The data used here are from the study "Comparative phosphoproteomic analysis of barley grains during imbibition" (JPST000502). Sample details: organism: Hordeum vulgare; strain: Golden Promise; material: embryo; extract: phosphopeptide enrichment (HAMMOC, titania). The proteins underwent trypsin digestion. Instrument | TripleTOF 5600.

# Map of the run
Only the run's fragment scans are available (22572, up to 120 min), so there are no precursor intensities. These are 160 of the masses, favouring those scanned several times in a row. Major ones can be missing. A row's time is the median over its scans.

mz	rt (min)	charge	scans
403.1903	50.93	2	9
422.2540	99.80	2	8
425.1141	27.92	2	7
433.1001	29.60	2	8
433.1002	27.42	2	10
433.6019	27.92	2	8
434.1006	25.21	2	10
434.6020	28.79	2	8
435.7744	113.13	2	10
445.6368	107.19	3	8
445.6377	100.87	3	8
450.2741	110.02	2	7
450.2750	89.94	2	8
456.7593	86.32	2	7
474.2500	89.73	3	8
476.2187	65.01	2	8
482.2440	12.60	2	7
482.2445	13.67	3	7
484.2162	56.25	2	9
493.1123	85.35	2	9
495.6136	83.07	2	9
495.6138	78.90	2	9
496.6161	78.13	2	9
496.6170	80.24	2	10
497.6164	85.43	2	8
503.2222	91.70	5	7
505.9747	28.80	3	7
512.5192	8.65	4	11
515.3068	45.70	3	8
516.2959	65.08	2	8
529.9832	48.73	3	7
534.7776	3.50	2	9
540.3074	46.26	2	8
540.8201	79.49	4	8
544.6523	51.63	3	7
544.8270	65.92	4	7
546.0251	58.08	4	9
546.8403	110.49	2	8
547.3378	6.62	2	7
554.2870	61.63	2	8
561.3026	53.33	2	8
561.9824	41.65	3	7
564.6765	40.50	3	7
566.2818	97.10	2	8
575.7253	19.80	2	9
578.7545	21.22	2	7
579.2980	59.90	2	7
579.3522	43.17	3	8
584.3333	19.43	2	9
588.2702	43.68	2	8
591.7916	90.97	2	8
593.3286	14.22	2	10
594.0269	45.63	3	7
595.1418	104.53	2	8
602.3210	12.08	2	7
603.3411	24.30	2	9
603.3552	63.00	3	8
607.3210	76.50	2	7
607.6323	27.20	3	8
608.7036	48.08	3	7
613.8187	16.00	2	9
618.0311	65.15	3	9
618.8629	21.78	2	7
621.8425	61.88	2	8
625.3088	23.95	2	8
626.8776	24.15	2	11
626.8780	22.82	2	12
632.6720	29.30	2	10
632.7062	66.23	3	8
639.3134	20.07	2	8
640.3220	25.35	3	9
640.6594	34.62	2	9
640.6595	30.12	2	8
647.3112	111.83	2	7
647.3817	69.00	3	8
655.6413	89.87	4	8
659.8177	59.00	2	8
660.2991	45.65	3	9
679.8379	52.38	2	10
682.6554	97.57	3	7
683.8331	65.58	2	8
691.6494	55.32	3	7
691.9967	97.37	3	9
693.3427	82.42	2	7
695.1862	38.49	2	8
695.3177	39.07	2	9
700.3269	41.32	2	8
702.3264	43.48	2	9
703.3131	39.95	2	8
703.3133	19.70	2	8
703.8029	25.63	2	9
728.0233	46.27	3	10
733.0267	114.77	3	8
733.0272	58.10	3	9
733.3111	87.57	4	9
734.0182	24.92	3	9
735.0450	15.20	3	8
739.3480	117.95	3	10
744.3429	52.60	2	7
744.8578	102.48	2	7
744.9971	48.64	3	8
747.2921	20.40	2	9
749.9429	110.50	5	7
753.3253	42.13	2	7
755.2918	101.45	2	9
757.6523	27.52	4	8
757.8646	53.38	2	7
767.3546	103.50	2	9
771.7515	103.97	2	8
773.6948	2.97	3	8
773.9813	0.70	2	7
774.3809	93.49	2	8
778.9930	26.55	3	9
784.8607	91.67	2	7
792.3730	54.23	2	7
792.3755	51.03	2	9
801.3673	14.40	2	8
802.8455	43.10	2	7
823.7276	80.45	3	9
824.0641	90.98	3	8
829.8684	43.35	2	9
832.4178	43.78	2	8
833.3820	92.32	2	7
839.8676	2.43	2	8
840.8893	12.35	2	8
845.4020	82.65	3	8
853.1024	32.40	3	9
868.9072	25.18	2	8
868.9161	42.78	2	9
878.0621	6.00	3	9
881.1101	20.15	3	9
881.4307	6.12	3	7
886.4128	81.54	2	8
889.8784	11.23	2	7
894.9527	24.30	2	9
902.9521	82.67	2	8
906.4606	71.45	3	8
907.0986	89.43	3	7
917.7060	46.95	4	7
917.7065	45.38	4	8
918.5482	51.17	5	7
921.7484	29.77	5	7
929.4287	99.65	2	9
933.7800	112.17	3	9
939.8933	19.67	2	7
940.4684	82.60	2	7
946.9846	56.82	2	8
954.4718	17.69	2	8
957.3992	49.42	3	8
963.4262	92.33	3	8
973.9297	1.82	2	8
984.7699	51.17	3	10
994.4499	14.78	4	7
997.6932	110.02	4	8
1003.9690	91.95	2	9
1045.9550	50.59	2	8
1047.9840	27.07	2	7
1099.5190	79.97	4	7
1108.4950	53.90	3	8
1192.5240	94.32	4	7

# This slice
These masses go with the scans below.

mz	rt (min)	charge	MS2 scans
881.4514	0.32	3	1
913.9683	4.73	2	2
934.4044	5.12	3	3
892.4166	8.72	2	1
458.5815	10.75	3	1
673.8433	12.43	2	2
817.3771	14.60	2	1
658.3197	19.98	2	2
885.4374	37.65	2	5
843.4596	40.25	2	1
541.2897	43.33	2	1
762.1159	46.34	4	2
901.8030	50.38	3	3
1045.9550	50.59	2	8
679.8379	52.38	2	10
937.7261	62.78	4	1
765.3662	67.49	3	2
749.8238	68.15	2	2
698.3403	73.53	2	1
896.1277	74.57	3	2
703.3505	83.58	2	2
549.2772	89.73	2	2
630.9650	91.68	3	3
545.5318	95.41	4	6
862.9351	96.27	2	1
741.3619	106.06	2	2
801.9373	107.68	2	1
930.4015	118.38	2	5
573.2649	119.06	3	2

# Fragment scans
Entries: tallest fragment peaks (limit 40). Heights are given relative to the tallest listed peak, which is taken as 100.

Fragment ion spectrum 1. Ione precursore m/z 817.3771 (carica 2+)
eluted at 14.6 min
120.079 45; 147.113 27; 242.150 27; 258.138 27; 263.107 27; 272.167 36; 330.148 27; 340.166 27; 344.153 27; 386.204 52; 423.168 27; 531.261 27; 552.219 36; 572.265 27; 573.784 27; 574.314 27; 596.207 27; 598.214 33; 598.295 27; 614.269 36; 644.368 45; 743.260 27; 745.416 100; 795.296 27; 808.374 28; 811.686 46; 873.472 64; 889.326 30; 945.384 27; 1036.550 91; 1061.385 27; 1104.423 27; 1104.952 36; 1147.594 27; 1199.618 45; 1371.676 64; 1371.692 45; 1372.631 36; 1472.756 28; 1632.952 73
Peak assignments: 147.113 = y1 +K | 644.368 = y5 | 745.416 = y6 +T | 873.472 = y7 +Q | 1036.550 = y8 +Y | 1199.618 = y9 +Y | 1371.676 = y11 +N[Deamidated]G | 263.107 = b2 +FD | 598.214 = b5 +N[Deamidated]GY | 889.326 = b7 +YQ | 386.204 = y3-NH3 | 743.260 = b6-H2O | 808.374 = parent-H2O++ | 242.150 = int LQ | 120.079 = F immonium
First choice: FDN[Deamidated]GYYQTLQQQK (confidence 95%)

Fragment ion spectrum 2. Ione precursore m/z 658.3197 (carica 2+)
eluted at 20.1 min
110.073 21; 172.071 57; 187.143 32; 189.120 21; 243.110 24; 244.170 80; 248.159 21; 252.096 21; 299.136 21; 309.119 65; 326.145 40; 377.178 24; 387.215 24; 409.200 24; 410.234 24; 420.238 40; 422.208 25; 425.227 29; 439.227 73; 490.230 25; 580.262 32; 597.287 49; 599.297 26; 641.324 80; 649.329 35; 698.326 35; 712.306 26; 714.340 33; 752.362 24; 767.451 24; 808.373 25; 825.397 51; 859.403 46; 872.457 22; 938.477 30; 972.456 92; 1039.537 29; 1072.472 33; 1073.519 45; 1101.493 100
Peak assignments: 244.170 = y2 +PK | 490.230 = y4 +MD | 752.362 = y6 +YV | 972.456 = y8 +GY | 1101.493 = y9 +E | 1072.472 = b9 | 808.373 = b7-H2O | 187.143 = a2
First choice: LTEGYYVMDPK (confidence 90%)

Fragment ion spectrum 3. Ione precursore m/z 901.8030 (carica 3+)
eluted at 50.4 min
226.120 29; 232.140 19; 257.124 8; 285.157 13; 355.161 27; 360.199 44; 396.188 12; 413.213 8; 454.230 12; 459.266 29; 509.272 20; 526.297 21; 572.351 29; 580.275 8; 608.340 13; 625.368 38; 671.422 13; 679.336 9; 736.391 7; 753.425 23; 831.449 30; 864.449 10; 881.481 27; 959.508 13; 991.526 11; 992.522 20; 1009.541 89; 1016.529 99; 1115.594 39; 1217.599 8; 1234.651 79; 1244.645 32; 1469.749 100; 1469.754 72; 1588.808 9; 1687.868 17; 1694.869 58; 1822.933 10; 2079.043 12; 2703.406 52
Peak assignments: 232.140 = y2 +GR | 360.199 = y3 +Q | 459.266 = y4 +V | 572.351 = y5 +L | 671.422 = y6 +V | 831.449 = y7 +C[Carbamidomethyl] | 959.508 = y8 +Q | 1016.529 = y9 +G | 1115.594 = y10 +V | 1244.645 = y11 +E | 1469.754 = y13 +PQ | 1694.869 = y15 +PQ | 1822.933 = y16 +Q | 2079.043 = y18 +QQ | 285.157 = b3 +QGV | 413.213 = b4 +Q | 526.297 = b5 +I | 625.368 = b6 +V | 753.425 = b7 +Q | 881.481 = b8 +Q | 1009.541 = b9 +Q | 1234.651 = b11 +PQ | 1588.808 = b14 +PQE | 1687.868 = b15 +V | 396.188 = b4-NH3 | 509.272 = b5-NH3 | 608.340 = b6-NH3 | 736.391 = b7-NH3 | 864.449 = b8-NH3 | 991.526 = b9-H2O | 992.522 = b9-NH3 | 2703.406 = parent | 226.120 = int QP | 257.124 = int QQ | 355.161 = int PQE | 454.230 = int PQEV | 580.275 = int PQPQE | 679.336 = int PQPQEV
First choice: QGVQIVQQQPQPQEVGQC[Carbamidomethyl]VLVQGR (confidence 99%)

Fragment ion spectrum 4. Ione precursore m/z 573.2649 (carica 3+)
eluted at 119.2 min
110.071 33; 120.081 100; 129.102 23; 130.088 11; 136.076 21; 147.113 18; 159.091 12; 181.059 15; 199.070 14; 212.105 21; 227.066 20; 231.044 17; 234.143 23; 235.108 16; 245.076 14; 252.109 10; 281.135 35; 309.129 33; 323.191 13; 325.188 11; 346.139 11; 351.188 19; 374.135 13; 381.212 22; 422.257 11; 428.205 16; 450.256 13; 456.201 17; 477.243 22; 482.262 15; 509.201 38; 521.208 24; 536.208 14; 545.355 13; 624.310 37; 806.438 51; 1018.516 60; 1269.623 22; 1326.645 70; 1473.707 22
Peak assignments: 147.113 = y1 +K | 381.212 = y3 +YA | 482.262 = y4 +T | 806.438 = y7 +PNL | 1018.516 = y9 +PD | 1269.623 = y12 +GGH | 1326.645 = y13 +G | 1473.707 = y14 +F | 245.076 = b2 +ED | 129.102 = y1-H2O | 130.088 = y1-NH3 | 227.066 = b2-H2O | 374.135 = b3-H2O | 235.108 = int YA | 252.109 = int GGH | 309.129 = int GGGH | 325.188 = int PNL | 110.071 = H immonium | 120.081 = F immonium | 136.076 = Y immonium
First choice: EDFGGGHPDPNLTYAK (confidence 99%)

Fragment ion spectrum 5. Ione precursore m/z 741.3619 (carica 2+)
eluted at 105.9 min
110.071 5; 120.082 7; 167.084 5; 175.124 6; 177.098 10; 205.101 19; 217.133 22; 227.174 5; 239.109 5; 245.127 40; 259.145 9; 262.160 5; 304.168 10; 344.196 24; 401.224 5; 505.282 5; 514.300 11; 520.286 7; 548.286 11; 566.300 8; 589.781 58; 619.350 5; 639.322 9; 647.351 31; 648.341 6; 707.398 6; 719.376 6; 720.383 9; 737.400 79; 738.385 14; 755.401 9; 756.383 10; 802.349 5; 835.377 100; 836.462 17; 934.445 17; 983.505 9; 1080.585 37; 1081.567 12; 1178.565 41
Peak assignments: 514.300 = y4 | 835.377 = y7 +PGS[Phospho] | 934.445 = y8 +V | 589.781 = y10++ +PF | 639.322 = y11++ +V | 205.101 = b2 +GF | 304.168 = b3 +V | 401.224 = b4 +P | 548.286 = b5 +F | 647.351 = b6 +V | 1178.565 = b11 | 737.400 = y7-H3PO4 | 836.462 = y8-H3PO4 | 1080.585 = b11-H3PO4 | 344.196 = int FVP | 120.082 = F immonium
First choice: GFVPFVPGS[Phospho]PIER (confidence 99%)

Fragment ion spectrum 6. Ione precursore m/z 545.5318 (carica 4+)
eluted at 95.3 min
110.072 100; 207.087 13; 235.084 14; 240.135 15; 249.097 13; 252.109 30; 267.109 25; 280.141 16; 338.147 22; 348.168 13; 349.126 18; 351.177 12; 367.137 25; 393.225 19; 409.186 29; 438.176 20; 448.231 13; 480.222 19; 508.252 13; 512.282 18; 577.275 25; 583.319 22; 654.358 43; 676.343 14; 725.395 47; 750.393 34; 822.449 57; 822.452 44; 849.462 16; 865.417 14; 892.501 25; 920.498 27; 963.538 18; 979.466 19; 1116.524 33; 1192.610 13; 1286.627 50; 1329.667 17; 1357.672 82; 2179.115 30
Peak assignments: 512.282 = y4 | 583.319 = y5 +A | 654.358 = y6 +A | 725.395 = y7 +A | 822.449 = y8 +P | 252.109 = b2 +HN | 367.137 = b3 +D | 438.176 = b4 +A | 1116.524 = b11 | 1286.627 = b13 +LG | 1357.672 = b14 +A | 235.084 = b2-NH3 | 349.126 = b3-H2O | 1329.667 = a14 | 2179.115 = parent | 240.135 = int APA | 249.097 = int HE-H2O | 267.109 = int HE | 280.141 = int AAH | 338.147 = int AHE | 351.177 = int AAAH | 409.186 = int AAHE | 448.231 = int PAAAH | 577.275 = int PAAAHE | 110.072 = H immonium
First choice: HNDAPGVRPGDLGAPAAAHEVK (confidence 90%)

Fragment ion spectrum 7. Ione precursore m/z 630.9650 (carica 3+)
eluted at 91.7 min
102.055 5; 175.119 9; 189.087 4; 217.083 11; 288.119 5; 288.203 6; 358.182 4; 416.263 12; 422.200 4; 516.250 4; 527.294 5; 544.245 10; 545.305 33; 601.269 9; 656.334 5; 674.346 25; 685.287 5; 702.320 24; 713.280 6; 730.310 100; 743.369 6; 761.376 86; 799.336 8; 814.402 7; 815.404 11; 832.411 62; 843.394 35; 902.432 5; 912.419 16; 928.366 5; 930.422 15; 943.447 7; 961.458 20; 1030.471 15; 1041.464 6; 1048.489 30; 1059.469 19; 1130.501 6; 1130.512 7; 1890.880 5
Peak assignments: 175.119 = y1 +R | 288.203 = y2 +I | 416.263 = y3 +Q | 545.305 = y4 +E | 674.346 = y5 +E | 761.376 = y6 +S | 832.411 = y7 +A | 961.458 = y8 +E | 1048.489 = y9 +S | 358.182 = b3 +NSR | 544.245 = b5 +GE | 601.269 = b6 +G | 730.310 = b7 +E | 843.394 = b8 +I | 422.200 = b8++ | 930.422 = b9 +S | 1059.469 = b10 +E | 1130.512 = b11 +A | 527.294 = y4-H2O | 656.334 = y5-H2O | 743.369 = y6-H2O | 814.402 = y7-H2O | 943.447 = y8-H2O | 1030.471 = y9-H2O | 713.280 = b7-NH3 | 912.419 = b9-H2O | 1041.464 = b10-H2O | 516.250 = a5 | 702.320 = a7 | 815.404 = a8 | 902.432 = a9 | 1890.880 = parent | 189.087 = int SE-CO | 217.083 = int SE | 288.119 = int SEA | 102.055 = E immonium
First choice: NSRGEGEISEASEEQIR (confidence 99%)

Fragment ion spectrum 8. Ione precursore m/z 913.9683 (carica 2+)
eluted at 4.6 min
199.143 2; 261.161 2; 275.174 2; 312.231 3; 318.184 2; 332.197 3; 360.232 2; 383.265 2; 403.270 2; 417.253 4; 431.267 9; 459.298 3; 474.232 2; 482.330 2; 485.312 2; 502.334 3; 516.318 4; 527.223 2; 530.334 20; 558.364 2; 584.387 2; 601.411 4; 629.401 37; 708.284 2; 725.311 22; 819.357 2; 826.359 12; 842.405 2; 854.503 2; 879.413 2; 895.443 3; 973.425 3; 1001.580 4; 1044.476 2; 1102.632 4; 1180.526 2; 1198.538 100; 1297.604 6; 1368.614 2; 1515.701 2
Peak assignments: 275.174 = y2 +QK | 527.223 = y4 +C[Trioxidation]T | 725.311 = y6 +PT | 826.359 = y7 +T | 973.425 = y8 +F | 1044.476 = y9 +A | 1198.538 = y11 +PG | 1297.604 = y12 +V | 1515.701 = y14 +FA | 199.143 = b2 +VV | 312.231 = b3 +L | 459.298 = b4 +F | 530.334 = b5 +A | 629.401 = b6 +V | 854.503 = b9 +PGA | 1001.580 = b10 +F | 1102.632 = b11 +T | 708.284 = y6-NH3 | 1180.526 = y11-H2O | 502.334 = a5 | 261.161 = int LF | 332.197 = int LFA | 431.267 = int VLFA | 474.232 = int PGAFT
First choice: VVLFAVPGAFTPTC[Trioxidation]TQK (confidence 85%)

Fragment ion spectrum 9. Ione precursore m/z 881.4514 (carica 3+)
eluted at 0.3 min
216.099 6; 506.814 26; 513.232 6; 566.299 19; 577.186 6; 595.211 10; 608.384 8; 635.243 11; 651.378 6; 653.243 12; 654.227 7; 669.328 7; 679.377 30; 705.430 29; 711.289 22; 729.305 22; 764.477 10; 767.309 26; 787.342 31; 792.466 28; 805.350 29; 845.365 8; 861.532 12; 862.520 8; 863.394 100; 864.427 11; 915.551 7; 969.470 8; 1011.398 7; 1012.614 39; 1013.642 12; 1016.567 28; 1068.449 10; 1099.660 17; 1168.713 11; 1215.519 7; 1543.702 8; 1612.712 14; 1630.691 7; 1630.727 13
Peak assignments: 608.384 = y6 | 705.430 = y7 +P | 915.551 = y9 +PL | 1012.614 = y10 +P | 506.814 = y10++ | 1099.660 = y11 +S | 654.227 = b5 | 767.309 = b6 +I | 1068.449 = b9 +PFG | 1215.519 = b10 +F | 1543.702 = b13 +SQL | 1630.727 = b14 +S | 969.470 = b17++ +PPL | 669.328 = b6-H3PO4 | 1612.712 = b14-H2O
First choice: RS[Phospho]QSDIPFGFSQLSPPLPPPAPVK (confidence 45%) / RSQS[Phospho]DIPFGFSQLSPPLPPPAPVK (confidence 40%)

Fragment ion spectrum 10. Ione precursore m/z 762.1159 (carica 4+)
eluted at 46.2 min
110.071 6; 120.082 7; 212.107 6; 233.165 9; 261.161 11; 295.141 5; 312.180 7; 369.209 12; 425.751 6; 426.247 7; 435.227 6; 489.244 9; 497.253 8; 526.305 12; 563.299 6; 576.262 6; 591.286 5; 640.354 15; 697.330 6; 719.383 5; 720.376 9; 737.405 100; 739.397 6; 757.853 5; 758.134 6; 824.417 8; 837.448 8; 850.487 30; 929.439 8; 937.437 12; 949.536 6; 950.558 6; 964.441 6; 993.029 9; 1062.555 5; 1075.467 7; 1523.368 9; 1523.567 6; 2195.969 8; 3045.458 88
Peak assignments: 312.180 = y2 +HR | 526.305 = y4 +TL | 640.354 = y5 +N | 737.405 = y6 +P | 369.209 = y6++ | 850.487 = y7 +L | 425.751 = y7++ | 837.448 = y15++ | 993.029 = y18++ +PVD | 261.161 = b2 +IF | 489.244 = b4 +NN | 2195.969 = b21 | 719.383 = y6-H2O | 720.376 = y6-NH3 | 233.165 = a2 | 757.853 = parent-NH3++++ | 3045.458 = parent | 110.071 = H immonium | 120.082 = F immonium
First choice: IFNNSSGSSS[Phospho]PVDGRPADEVVLPNTLHR (confidence 40%) / IFNNS[Phospho]SGSSSPVDGRPADEVVLPNTLHR (confidence 15%) / IFNNSS[Phospho]GSSSPVDGRPADEVVLPNTLHR (confidence 10%) / IFNNSSGS[Phospho]SSPVDGRPADEVVLPNTLHR (confidence 10%)

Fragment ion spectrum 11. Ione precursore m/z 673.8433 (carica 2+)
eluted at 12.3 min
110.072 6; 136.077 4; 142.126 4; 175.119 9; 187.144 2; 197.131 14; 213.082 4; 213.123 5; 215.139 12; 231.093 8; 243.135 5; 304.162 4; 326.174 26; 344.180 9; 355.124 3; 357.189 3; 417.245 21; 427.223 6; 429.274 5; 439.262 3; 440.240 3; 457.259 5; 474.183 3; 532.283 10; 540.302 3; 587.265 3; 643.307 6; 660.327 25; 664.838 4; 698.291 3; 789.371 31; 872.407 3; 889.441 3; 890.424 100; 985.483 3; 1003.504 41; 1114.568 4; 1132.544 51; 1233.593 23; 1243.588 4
Peak assignments: 175.119 = y1 +R | 304.162 = y2 +E | 789.371 = y7 | 890.424 = y8 +T | 1003.504 = y9 +L | 1233.593 = y11 +ET | 243.135 = b2 +IE | 344.180 = b3 +T | 457.259 = b4 +L | 872.407 = y8-H2O | 985.483 = y9-H2O | 326.174 = b3-H2O | 439.262 = b4-H2O | 540.302 = b5-H2O | 215.139 = a2 | 429.274 = a4 | 664.838 = parent-H2O++
First choice: IETLTAELGDER (confidence 95%)

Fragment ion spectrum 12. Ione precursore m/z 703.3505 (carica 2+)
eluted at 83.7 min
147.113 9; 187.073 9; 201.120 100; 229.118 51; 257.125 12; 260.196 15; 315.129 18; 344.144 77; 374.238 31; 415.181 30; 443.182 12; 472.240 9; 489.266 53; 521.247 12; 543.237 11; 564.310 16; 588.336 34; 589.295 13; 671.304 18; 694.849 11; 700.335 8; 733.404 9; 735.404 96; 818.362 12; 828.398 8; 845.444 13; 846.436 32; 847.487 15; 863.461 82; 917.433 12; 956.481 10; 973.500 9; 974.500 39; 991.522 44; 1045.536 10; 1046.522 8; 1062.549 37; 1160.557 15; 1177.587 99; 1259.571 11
Peak assignments: 147.113 = y1 +K | 260.196 = y2 +L | 374.238 = y3 +N | 489.266 = y4 +D | 588.336 = y5 +V | 735.404 = y6 +F | 863.461 = y7 +Q | 991.522 = y8 +Q | 1062.549 = y9 +A | 1177.587 = y10 +D | 589.295 = y10++ | 229.118 = b2 +DI | 344.144 = b3 +D | 415.181 = b4 +A | 543.237 = b5 +Q | 671.304 = b6 +Q | 818.362 = b7 +F | 917.433 = b8 +V | 1259.571 = b11 +DNL | 472.240 = y4-NH3 | 845.444 = y7-H2O | 846.436 = y7-NH3 | 973.500 = y8-H2O | 974.500 = y8-NH3 | 1045.536 = y9-NH3 | 1160.557 = y10-NH3 | 201.120 = a2 | 694.849 = parent-NH3++ | 187.073 = int DA | 257.125 = int QQ | 315.129 = int DAQ
First choice: DIDAQQFVDNLK (confidence 99%)

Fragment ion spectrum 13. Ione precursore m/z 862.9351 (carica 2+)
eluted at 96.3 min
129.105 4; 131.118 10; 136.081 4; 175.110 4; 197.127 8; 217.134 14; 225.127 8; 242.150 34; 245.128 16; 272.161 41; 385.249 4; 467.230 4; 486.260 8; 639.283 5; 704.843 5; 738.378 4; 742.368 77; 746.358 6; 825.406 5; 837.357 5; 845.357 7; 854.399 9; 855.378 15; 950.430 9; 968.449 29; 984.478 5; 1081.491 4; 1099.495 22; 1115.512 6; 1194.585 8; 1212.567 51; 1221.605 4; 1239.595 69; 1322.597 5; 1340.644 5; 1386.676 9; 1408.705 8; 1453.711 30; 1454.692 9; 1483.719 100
Peak assignments: 175.110 = y2 +VG | 272.161 = y3 +P | 385.249 = y4 +L | 738.378 = y7 +HTD | 1239.595 = y11 | 1386.676 = y12 +F | 1483.719 = y13 +P | 742.368 = y13++ | 242.150 = b2 +LQ | 1340.644 = b11 | 1453.711 = b12 +L | 825.406 = b14++ +PV | 1221.605 = y11-H2O | 225.127 = b2-NH3 | 1322.597 = b11-H2O | 197.127 = int PV | 217.134 = int PF-CO | 245.128 = int PF
First choice: LQPFPFQEHTDLPVG (confidence 99%)

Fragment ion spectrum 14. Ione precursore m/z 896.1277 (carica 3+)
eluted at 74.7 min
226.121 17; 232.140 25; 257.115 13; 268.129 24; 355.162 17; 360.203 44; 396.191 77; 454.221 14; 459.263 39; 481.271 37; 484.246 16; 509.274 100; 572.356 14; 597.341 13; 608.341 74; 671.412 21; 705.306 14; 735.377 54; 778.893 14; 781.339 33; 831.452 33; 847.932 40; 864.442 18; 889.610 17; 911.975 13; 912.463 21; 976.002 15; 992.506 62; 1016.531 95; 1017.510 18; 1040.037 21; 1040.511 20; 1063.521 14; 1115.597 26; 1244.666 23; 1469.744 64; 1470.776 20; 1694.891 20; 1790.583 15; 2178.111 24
Against scan 3, the neutral mass is about 17.03 Da lighter. Recurring here: that scan's y5, y6, y7, y9, y10, y11, y13 and y15. Moved by the same mass: that scan's b3 to 268.129, b4 to 396.191, b5 to 509.274, b6 to 608.341, b8 to 864.442.
Peak assignments: 232.140 = y2 +GR | 360.203 = y3 +Q | 459.263 = y4 +V | 572.356 = y5 +L | 671.412 = y6 +V | 831.452 = y7 +C[Carbamidomethyl] | 1016.531 = y9 +GQ | 1115.597 = y10 +V | 1244.666 = y11 +E | 1469.744 = y13 +PQ | 735.377 = y13++ | 1694.891 = y15 +PQ | 847.932 = y15++ | 911.975 = y16++ +Q | 976.002 = y17++ +Q | 1040.037 = y18++ +Q | 2178.111 = y19 +V | 268.129 = b3 +[Gln->pyro-Glu]-QGV | 396.191 = b4 +Q | 509.274 = b5 +I | 608.341 = b6 +V | 864.442 = b8 +QQ | 992.506 = b9 +Q | 226.121 = int QP | 355.162 = int PQE
First choice: [Gln->pyro-Glu]-QGVQIVQQQPQPQEVGQC[Carbamidomethyl]VLVQGR (confidence 99%)

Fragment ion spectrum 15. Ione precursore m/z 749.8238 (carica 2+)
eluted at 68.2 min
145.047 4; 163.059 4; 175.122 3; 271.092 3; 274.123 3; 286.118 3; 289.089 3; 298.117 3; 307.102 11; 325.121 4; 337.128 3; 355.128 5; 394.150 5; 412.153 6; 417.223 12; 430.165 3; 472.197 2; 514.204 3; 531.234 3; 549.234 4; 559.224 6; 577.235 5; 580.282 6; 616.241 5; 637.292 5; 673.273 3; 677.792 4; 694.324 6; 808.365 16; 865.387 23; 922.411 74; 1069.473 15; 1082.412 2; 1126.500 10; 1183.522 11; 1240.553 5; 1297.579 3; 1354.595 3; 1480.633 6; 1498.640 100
Peak assignments: 175.122 = y1 +R | 417.223 = y4 +GGQ | 580.282 = y5 +Y | 694.324 = y7 +GG | 808.365 = y9 +GG | 865.387 = y10 +G | 922.411 = y11 +G | 1069.473 = y12 +F | 1126.500 = y13 +G | 1183.522 = y14 +G | 1240.553 = y15 +G | 1297.579 = y16 +G | 1354.595 = y17 +G | 677.792 = y17++ | 430.165 = b7 | 577.235 = b8 +F | 1082.412 = b15 | 298.117 = b5-H2O | 412.153 = b7-H2O | 559.224 = b8-H2O | 616.241 = b9-H2O | 673.273 = b10-H2O | 1498.640 = parent
First choice: SGGGGGGFGGGGGGYGGQR (confidence 99%)

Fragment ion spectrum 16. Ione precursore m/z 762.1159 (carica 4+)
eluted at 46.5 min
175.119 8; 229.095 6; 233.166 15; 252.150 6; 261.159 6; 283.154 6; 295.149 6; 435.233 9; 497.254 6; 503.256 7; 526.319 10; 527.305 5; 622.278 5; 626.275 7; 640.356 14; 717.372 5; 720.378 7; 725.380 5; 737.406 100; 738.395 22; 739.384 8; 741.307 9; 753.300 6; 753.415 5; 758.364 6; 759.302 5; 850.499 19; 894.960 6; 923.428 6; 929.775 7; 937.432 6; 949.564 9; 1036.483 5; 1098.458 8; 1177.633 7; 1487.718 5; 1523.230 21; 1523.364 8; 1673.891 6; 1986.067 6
Peak assignments: 175.119 = y1 +R | 526.319 = y4 +TLH | 640.356 = y5 +N | 737.406 = y6 +P | 850.499 = y7 +L | 949.564 = y8 +V | 1673.891 = y15 | 894.960 = y16++ +D | 261.159 = b2 +IF | 295.149 = y2-NH3 | 720.378 = y6-NH3 | 233.166 = a2 | 1523.230 = parent++ | 229.095 = int NN
First choice: IFNNSSGSSS[Phospho]PVDGRPADEVVLPNTLHR (confidence 45%) / IFNNS[Phospho]SGSSSPVDGRPADEVVLPNTLHR (confidence 10%) / IFNNSS[Phospho]GSSSPVDGRPADEVVLPNTLHR (confidence 10%) / IFNNSSGSS[Phospho]SPVDGRPADEVVLPNTLHR (confidence 10%)

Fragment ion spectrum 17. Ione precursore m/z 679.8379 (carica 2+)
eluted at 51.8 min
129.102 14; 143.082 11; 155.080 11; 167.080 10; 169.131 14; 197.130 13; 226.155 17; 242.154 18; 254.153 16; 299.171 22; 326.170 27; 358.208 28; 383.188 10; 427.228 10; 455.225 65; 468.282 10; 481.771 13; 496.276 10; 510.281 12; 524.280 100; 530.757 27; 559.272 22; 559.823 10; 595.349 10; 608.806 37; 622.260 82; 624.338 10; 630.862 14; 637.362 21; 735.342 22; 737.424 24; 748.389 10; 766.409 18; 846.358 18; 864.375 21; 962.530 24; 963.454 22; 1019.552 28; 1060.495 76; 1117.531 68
Peak assignments: 358.208 = y3 +PNK | 622.260 = y5 +PS[Phospho] | 735.342 = y6 +I | 864.375 = y7 +E | 963.454 = y8 +V | 1060.495 = y9 +P | 530.757 = y9++ | 1117.531 = y10 +G | 559.272 = y10++ | 608.806 = y11++ +V | 143.082 = b2 +AA | 242.154 = b3 +V | 299.171 = b4 +G | 624.338 = b7 +PVE | 737.424 = b8 +I | 129.102 = y1-H2O | 427.228 = y4-H3PO4 | 524.280 = y5-H3PO4 | 637.362 = y6-H3PO4 | 766.409 = y7-H3PO4 | 962.530 = y9-H3PO4 | 481.771 = y9-H3PO4++ | 1019.552 = y10-H3PO4 | 510.281 = y10-H3PO4++ | 559.823 = y11-H3PO4++ | 630.862 = parent-H3PO4++ | 155.080 = int GP | 197.130 = int PV | 326.170 = int PVE
First choice: AAVGPVEIPS[Phospho]PNK (confidence 99%)

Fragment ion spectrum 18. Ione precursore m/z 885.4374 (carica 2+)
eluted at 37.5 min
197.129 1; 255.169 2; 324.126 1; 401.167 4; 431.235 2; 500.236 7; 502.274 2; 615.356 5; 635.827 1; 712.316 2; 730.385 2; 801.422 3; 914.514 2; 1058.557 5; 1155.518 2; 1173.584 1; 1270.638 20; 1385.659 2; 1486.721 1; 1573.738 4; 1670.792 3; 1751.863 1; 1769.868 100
Peak assignments: 431.235 = y4 | 502.274 = y5 +A | 615.356 = y6 +L | 730.385 = y7 +D | 801.422 = y8 +A | 914.514 = y9 +L | 1058.557 = y11 +GS | 1173.584 = y12 +D | 1270.638 = y13 +P | 635.827 = y13++ | 1385.659 = y14 +D | 1486.721 = y15 +T | 1573.738 = y16 +S | 1670.792 = y17 +P | 197.129 = b2 +VP | 500.236 = b5 +STD | 712.316 = b7 +PD | 1155.518 = b12 | 1769.868 = parent | 401.167 = int PSTD
First choice: VPSTDPDGSLADLAAGQR (confidence 99%)

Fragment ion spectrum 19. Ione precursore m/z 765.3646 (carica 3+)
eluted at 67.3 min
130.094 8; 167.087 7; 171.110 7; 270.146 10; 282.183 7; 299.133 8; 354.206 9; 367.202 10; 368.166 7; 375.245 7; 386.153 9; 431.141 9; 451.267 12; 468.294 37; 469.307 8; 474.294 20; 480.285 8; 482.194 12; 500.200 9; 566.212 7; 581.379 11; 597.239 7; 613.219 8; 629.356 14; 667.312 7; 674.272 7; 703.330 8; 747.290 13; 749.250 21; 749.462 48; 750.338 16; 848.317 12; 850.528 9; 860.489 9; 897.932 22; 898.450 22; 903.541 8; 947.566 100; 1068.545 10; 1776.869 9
Peak assignments: 468.294 = y4 | 581.379 = y5 +L | 749.462 = y7 +PA | 375.245 = y7++ | 850.528 = y8 +T | 947.566 = y9 +P | 474.294 = y9++ | 897.932 = y18++ | 299.133 = b3 +[Acetyl]-AAN | 500.200 = b5 +SN | 451.267 = y4-NH3 | 629.356 = y13-H2O++ | 1776.869 = y18-H2O | 482.194 = b5-H2O | 270.146 = int TPA | 282.183 = int PAL | 480.285 = int PTPAL
First choice: [Acetyl]-AANSNPS[Phospho]PSAGGDVPTPALPPVR (confidence 60%) / [Acetyl]-AANSNPSPS[Phospho]AGGDVPTPALPPVR (confidence 25%)

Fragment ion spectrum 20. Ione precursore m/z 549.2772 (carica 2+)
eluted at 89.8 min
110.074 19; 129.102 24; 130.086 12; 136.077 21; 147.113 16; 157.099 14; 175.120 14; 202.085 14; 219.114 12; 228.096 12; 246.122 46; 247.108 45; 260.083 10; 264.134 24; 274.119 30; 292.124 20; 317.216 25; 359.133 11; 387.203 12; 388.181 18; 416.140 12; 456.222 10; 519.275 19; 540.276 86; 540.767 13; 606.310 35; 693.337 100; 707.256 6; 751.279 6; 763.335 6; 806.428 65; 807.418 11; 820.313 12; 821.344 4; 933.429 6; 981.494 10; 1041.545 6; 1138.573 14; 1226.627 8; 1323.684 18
Peak assignments: 147.113 = y1 +K | 317.216 = y3 +GL | 519.275 = y5 +SD | 606.310 = y6 +S | 693.337 = y7 +S | 806.428 = y8 +L | 292.124 = b2 +QY | 129.102 = y1-H2O | 130.086 = y1-NH3 | 274.119 = b2-H2O | 387.203 = b3-H2O | 388.181 = b3-NH3 | 763.335 = b7-H2O | 821.344 = b8-NH3 | 933.429 = b9-H2O | 264.134 = a2 | 540.276 = parent-H2O++ | 540.767 = parent-NH3++ | 136.077 = Y immonium
First choice: QYLSSSDGLK (confidence 75%) / QYISSSDGLK (confidence 25%)

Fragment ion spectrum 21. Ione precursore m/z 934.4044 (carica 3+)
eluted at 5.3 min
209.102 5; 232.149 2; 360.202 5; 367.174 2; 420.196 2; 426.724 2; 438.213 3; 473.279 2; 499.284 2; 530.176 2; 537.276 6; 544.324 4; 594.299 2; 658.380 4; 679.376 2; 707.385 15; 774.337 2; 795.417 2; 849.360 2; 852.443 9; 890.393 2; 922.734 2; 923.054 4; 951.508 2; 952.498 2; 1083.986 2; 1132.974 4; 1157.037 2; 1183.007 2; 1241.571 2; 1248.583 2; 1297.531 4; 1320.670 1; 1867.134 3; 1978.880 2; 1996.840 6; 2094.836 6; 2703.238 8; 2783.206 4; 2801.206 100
Peak assignments: 360.202 = y4 | 473.279 = y5 +L | 544.324 = y6 +A | 795.417 = y8 +HN | 852.443 = y9 +G | 426.724 = y9++ | 951.508 = y10 +V | 2094.836 = y20 | 1132.974 = y22++ +GL | 209.102 = b2 +AH | 367.174 = b4 +GT | 438.213 = b5 +A | 537.276 = b6 +V | 594.299 = b7 +G | 707.385 = b8 +L | 774.337 = y15-H2O++ | 849.360 = y17-H3PO4++ | 1996.840 = y20-H3PO4 | 1083.986 = y22-H3PO4++ | 420.196 = b5-H2O | 2801.206 = parent | 530.176 = int PSDDD
First choice: AHGTAVGLPSDDDM[Oxidation]GNS[Phospho]EVGHNALGAGR (confidence 80%) / AHGTAVGLPS[Phospho]DDDM[Oxidation]GNSEVGHNALGAGR (confidence 10%)

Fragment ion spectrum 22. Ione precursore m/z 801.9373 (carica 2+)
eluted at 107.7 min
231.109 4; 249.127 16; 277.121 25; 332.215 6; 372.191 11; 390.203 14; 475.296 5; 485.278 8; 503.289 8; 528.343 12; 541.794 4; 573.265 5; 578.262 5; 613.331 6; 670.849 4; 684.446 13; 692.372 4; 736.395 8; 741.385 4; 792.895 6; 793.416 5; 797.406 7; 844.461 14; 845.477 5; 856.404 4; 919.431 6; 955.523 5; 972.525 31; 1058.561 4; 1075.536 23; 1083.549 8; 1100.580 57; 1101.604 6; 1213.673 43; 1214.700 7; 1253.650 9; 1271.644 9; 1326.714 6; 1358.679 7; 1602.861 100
Peak assignments: 332.215 = y3 +SLL | 528.343 = y5 +PV | 684.446 = y6 +R | 844.461 = y7 +C[Carbamidomethyl] | 972.525 = y8 +Q | 1100.580 = y9 +Q | 1213.673 = y10 +L | 277.121 = b2 +EF | 390.203 = b3 +L | 503.289 = b4 +L | 919.431 = b7 +QQC[Carbamidomethyl] | 1075.536 = b8 +R | 1271.644 = b10 +PV | 1358.679 = b11 +S | 736.395 = b12++ +L | 1083.549 = y9-NH3 | 541.794 = y9-H2O++ | 372.191 = b3-H2O | 485.278 = b4-H2O | 613.331 = b5-H2O | 741.385 = b6-H2O | 1253.650 = b10-H2O | 670.849 = b11-H2O++ | 249.127 = a2 | 793.416 = parent-NH3++ | 1602.861 = parent
First choice: EFLLQQC[Carbamidomethyl]RPVSLL (confidence 99%)

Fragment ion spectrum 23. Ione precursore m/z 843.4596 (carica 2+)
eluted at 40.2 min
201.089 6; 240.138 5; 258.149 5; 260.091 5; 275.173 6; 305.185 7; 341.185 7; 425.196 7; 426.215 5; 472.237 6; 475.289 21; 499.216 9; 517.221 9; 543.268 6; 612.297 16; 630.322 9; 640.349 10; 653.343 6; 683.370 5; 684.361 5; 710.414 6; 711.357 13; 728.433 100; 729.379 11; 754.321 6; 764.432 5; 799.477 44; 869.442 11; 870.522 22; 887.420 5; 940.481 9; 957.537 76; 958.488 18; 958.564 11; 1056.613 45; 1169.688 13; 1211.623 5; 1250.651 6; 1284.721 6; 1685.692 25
Peak assignments: 275.173 = y2 +QK | 475.289 = y4 +SL | 728.433 = y7 +PGV | 799.477 = y8 +A | 957.537 = y10 +SA | 1056.613 = y11 +V | 1169.688 = y12 +I | 1284.721 = y13 +D | 764.432 = y16++ +VGS | 258.149 = b3 +ASV | 517.221 = b6 +GSD | 729.379 = b8 +IV | 958.488 = b11 +SAA | 1211.623 = b14 +PGV | 710.414 = y7-H2O | 240.138 = b3-H2O | 499.216 = b6-H2O | 612.297 = b7-H2O | 711.357 = b8-H2O | 869.442 = b10-H2O | 940.481 = b11-H2O | 260.091 = int GSD | 341.185 = int PGVS
First choice: ASVGSDIVSAAPGVSLQK (confidence 99%)

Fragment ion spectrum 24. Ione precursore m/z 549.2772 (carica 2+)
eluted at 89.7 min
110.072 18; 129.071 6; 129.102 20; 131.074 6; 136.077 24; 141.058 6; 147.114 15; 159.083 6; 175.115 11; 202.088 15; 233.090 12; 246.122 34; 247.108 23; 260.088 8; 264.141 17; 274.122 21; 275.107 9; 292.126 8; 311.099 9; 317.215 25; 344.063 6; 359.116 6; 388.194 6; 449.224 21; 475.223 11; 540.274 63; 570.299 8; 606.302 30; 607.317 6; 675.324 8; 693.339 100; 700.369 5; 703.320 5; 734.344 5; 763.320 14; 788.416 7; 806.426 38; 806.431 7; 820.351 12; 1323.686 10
Peak assignments: 147.114 = y1 +K | 317.215 = y3 +GL | 606.302 = y6 +SSD | 693.339 = y7 +S | 806.426 = y8 +L | 292.126 = b2 +QY | 129.102 = y1-H2O | 675.324 = y7-H2O | 788.416 = y8-H2O | 274.122 = b2-H2O | 275.107 = b2-NH3 | 388.194 = b3-NH3 | 475.223 = b4-NH3 | 763.320 = b7-H2O | 820.351 = b8-H2O | 540.274 = parent-H2O++ | 260.088 = int SDG | 136.077 = Y immonium
First choice: QYLSSSDGLK (confidence 75%) / QYISSSDGLK (confidence 25%)

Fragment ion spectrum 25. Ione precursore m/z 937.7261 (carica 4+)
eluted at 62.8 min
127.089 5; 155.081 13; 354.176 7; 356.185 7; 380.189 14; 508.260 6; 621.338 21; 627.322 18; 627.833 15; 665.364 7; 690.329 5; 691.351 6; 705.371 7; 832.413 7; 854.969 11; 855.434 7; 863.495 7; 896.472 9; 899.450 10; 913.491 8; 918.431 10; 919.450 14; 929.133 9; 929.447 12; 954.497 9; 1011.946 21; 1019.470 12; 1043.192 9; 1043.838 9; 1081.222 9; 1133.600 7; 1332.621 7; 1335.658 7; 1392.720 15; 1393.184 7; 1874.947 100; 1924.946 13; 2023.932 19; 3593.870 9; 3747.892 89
Peak assignments: 627.322 = y11++ | 1011.946 = y19++ | 1043.192 = y29+++ | 3593.870 = y33 | 155.081 = b2 +GP | 380.189 = b4 +PQ | 508.260 = b5 +Q | 621.338 = b6 +I | 863.495 = b16++ | 705.371 = y13-H3PO4++ | 855.434 = y16-H3PO4++ | 1924.946 = y19-H3PO4 | 1335.658 = y25-NH3++ | 854.969 = b16-NH3++ | 3747.892 = parent | 354.176 = int PQQ
First choice: GPPQQINTKPPLLNNLGSASNVSS[Phospho]PIAVNSERPDR (confidence 35%) / GPPQQINTKPPLLNNLGSASNVS[Phospho]SPIAVNSERPDR (confidence 15%) / GPPQQINTKPPLLNNLGSASNVSSPIAVNS[Phospho]ERPDR (confidence 5%)

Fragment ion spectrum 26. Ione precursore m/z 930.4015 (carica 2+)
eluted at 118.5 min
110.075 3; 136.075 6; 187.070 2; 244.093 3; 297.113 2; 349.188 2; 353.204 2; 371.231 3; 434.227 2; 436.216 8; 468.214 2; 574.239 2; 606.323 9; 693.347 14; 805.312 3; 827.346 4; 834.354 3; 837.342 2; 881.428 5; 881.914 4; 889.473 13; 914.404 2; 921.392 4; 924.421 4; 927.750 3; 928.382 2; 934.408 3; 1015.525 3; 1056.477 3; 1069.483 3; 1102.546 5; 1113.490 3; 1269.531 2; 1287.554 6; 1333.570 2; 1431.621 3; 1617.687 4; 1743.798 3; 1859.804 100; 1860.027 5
Peak assignments: 349.188 = y3 +SSR | 436.216 = y4 +S | 606.323 = y6 +GL | 693.347 = y7 +S | 889.473 = y9 +PV | 1056.477 = y10 +S[Phospho] | 1113.490 = y11 +G | 1287.554 = y13 +SS | 1431.621 = y15 +GS | 1617.687 = y17 +GE | 1015.525 = y11-H3PO4 | 1102.546 = y12-H3PO4 | 1269.531 = y13-H2O | 468.214 = b5-H2O | 1069.483 = b12-H3PO4 | 881.428 = parent-H3PO4++ | 921.392 = parent-H2O++ | 1859.804 = parent | 244.093 = int GEG
First choice: ELGEGSSSGS[Phospho]PVSGLSSSR (confidence 99%)

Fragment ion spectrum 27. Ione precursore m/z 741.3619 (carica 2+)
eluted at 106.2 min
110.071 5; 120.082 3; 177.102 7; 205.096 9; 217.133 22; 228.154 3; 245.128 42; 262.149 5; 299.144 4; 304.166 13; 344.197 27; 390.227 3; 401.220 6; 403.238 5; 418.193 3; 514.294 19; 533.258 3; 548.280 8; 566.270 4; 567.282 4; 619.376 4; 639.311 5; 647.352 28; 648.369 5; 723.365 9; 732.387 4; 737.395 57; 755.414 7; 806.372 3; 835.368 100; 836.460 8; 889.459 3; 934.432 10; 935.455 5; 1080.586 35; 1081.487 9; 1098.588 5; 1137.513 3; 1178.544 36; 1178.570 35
The same precursor as scan 5 and at about the same time. Shared peaks include that scan's b4, b5, b6, b11, y4, y7, y8 and y11++.
Peak assignments: 514.294 = y4 | 835.368 = y7 +PGS[Phospho] | 418.193 = y7++ | 934.432 = y8 +V | 1081.487 = y9 +F | 1178.544 = y10 +P | 639.311 = y11++ +V | 205.096 = b2 +GF | 304.166 = b3 +V | 401.220 = b4 +P | 548.280 = b5 +F | 647.352 = b6 +V | 1178.570 = b11 | 737.395 = y7-H3PO4 | 836.460 = y8-H3PO4 | 1080.586 = b11-H3PO4 | 177.102 = a2 | 217.133 = int PF-CO | 245.128 = int PF | 344.197 = int FVP | 120.082 = F immonium
First choice: GFVPFVPGS[Phospho]PIER (confidence 99%)

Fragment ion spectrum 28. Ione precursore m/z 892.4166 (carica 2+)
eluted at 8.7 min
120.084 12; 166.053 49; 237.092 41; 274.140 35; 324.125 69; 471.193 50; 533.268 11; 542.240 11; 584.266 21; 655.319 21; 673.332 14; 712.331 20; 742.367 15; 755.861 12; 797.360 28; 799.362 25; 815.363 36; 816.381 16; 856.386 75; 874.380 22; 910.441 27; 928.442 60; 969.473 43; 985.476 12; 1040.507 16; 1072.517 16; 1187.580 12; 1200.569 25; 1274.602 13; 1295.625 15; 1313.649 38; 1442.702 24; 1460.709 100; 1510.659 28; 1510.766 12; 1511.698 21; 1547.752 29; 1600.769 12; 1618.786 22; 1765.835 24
Peak assignments: 166.053 = y1 +M[Oxidation] | 237.092 = y2 +A | 324.125 = y3 +S | 471.193 = y4 +F | 584.266 = y5 +L | 712.331 = y6 +Q | 799.362 = y7 +S | 856.386 = y8 +G | 969.473 = y9 +L | 274.140 = b3 +SVS | 815.363 = b9 | 928.442 = b10 +L | 985.476 = b11 +G | 1072.517 = b12 +S | 1200.569 = b13 +Q | 1313.649 = b14 +L | 1460.709 = b15 +F | 1547.752 = b16 +S | 1618.786 = b17 +A | 797.360 = b9-H2O | 910.441 = b10-H2O | 1295.625 = b14-H2O | 1442.702 = b15-H2O | 1600.769 = b17-H2O | 542.240 = int PGGSGW
First choice: SVSPGGSGWLGSQLFSAM[Oxidation] (confidence 99%)

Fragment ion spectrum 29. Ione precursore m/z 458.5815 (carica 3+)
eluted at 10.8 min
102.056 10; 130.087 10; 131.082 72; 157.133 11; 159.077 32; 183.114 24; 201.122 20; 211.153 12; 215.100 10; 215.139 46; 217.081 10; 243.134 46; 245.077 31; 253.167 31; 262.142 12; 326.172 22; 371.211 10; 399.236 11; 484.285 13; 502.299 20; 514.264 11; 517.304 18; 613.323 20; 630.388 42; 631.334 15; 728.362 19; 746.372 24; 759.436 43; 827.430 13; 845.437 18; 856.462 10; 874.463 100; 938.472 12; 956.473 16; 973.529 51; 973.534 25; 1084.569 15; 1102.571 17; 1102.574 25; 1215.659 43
Peak assignments: 262.142 = y2 +DK | 517.304 = y4 +RV | 630.388 = y5 +I | 759.436 = y6 +E | 874.463 = y7 +D | 973.529 = y8 +V | 1102.574 = y9 +E | 1215.659 = y10 +L | 159.077 = b2 +SA | 130.087 = y1-NH3 | 371.211 = y6-H2O++ | 856.462 = y7-H2O | 1084.569 = y9-H2O | 131.082 = a2 | 215.100 = int VD | 215.139 = int LE-CO | 217.081 = int DE-CO | 243.134 = int LE | 245.077 = int DE | 399.236 = int EIR | 484.285 = int IRVD | 514.264 = int DEIR | 102.056 = E immonium
First choice: SALEVDEIRVDK (confidence 99%)

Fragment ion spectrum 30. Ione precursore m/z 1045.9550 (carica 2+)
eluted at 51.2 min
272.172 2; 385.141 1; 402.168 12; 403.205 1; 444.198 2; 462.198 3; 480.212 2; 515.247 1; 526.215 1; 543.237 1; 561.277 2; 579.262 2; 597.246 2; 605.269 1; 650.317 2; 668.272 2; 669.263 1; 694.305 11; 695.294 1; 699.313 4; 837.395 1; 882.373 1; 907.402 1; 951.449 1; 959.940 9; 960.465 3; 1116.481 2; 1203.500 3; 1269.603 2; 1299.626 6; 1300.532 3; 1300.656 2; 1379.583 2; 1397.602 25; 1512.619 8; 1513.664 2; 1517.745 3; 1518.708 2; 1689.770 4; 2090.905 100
Peak assignments: 272.172 = y2 +PR | 597.246 = y5 +ASS[Phospho] | 668.272 = y6 +A | 882.373 = y8 +DV | 1116.481 = y10 +YA | 1203.500 = y11 +S | 1300.532 = y12 +P | 1397.602 = y13 +P | 699.313 = y13++ | 1512.619 = y14 +D | 480.212 = b5 | 694.305 = b7 +VD | 1299.626 = y13-H3PO4 | 1379.583 = y13-H2O | 650.317 = y13-H3PO4++ | 462.198 = b5-H2O | 561.277 = b6-H2O | 2090.905 = parent
First choice: ASSSFVDPPSYADVAASS[Phospho]PR (confidence 85%) / ASSSFVDPPSYADVAAS[Phospho]SPR (confidence 15%)

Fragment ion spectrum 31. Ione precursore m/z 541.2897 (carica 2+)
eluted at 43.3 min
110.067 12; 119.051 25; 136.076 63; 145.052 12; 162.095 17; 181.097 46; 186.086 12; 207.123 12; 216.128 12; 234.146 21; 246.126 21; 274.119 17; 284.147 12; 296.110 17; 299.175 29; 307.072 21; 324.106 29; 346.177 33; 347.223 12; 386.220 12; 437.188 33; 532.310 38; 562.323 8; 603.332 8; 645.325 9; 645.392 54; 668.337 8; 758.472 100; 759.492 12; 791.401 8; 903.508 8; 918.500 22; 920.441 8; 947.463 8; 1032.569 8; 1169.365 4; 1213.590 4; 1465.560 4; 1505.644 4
Peak assignments: 234.146 = y2 +SK | 347.223 = y3 +L | 532.310 = y5 +GQ | 645.392 = y6 +L | 758.472 = y7 +L | 918.500 = y8 +C[Carbamidomethyl] | 324.106 = b2 +YC[Carbamidomethyl] | 437.188 = b3 +L | 296.110 = a2 | 186.086 = int GQ | 136.076 = Y immonium
First choice: YC[Carbamidomethyl]LLGQLSK (confidence 99%)

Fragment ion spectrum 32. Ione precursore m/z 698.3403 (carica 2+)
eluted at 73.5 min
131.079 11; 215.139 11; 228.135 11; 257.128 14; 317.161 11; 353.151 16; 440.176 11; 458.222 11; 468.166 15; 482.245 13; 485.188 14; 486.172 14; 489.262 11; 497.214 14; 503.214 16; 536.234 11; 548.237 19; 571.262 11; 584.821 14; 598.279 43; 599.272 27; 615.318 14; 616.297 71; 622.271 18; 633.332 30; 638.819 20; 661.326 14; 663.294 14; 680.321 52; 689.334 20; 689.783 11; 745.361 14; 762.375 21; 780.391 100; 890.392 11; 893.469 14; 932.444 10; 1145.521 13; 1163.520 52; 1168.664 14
Peak assignments: 489.262 = y5 | 633.332 = y7 +GS | 780.391 = y8 +F | 893.469 = y9 +I | 503.214 = b5 | 616.297 = b6 +I | 1163.520 = b12 | 215.139 = y2-H2O | 615.318 = y7-H2O | 762.375 = y8-H2O | 598.279 = b6-H2O | 599.272 = b6-NH3 | 745.361 = b7-H2O | 890.392 = b9-NH3 | 1145.521 = b12-H2O | 131.079 = a2 | 689.334 = parent-H2O++ | 228.135 = int NI
First choice: SATENIFGSAQGLT (confidence 85%)

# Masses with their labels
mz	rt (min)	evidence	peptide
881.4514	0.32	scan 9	RS[Phospho]QSDIPFGFSQLSPPLPPPAPVK (site uncertain)
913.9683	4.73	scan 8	VVLFAVPGAFTPTC[Trioxidation]TQK
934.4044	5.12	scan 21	AHGTAVGLPSDDDM[Oxidation]GNS[Phospho]EVGHNALGAGR (site uncertain)
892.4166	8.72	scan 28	SVSPGGSGWLGSQLFSAM[Oxidation]
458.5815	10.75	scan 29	SALEVDEIRVDK
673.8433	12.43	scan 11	IETLTAELGDER
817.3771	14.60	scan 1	FDN[Deamidated]GYYQTLQQQK
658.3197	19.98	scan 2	LTEGYYVMDPK
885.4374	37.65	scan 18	VPSTDPDGSLADLAAGQR
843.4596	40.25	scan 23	ASVGSDIVSAAPGVSLQK
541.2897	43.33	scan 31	YC[Carbamidomethyl]LLGQLSK
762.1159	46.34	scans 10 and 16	IFNNSSGSSS[Phospho]PVDGRPADEVVLPNTLHR (only a guess)
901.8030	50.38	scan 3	QGVQIVQQQPQPQEVGQC[Carbamidomethyl]VLVQGR
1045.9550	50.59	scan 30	ASSSFVDPPSYADVAASS[Phospho]PR (site uncertain)
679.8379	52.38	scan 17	AAVGPVEIPS[Phospho]PNK
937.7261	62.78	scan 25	GPPQQINTKPPLLNNLGSASNVSS[Phospho]PIAVNSERPDR (only a guess)
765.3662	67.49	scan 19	[Acetyl]-AANSNPS[Phospho]PSAGGDVPTPALPPVR (site uncertain)
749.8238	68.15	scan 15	SGGGGGGFGGGGGGYGGQR
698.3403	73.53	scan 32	SATENIFGSAQGLT
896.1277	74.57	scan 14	[Gln->pyro-Glu]-QGVQIVQQQPQPQEVGQC[Carbamidomethyl]VLVQGR
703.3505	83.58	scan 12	DIDAQQFVDNLK
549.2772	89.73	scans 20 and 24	QYLSSSDGLK (I or L uncertain)
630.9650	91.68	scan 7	NSRGEGEISEASEEQIR
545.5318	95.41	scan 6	HNDAPGVRPGDLGAPAAAHEVK
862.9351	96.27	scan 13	LQPFPFQEHTDLPVG
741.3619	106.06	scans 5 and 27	GFVPFVPGS[Phospho]PIER
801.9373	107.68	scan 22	EFLLQQC[Carbamidomethyl]RPVSLL
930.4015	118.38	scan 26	ELGEGSSSGS[Phospho]PVSGLSSSR
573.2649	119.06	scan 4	EDFGGGHPDPNLTYAK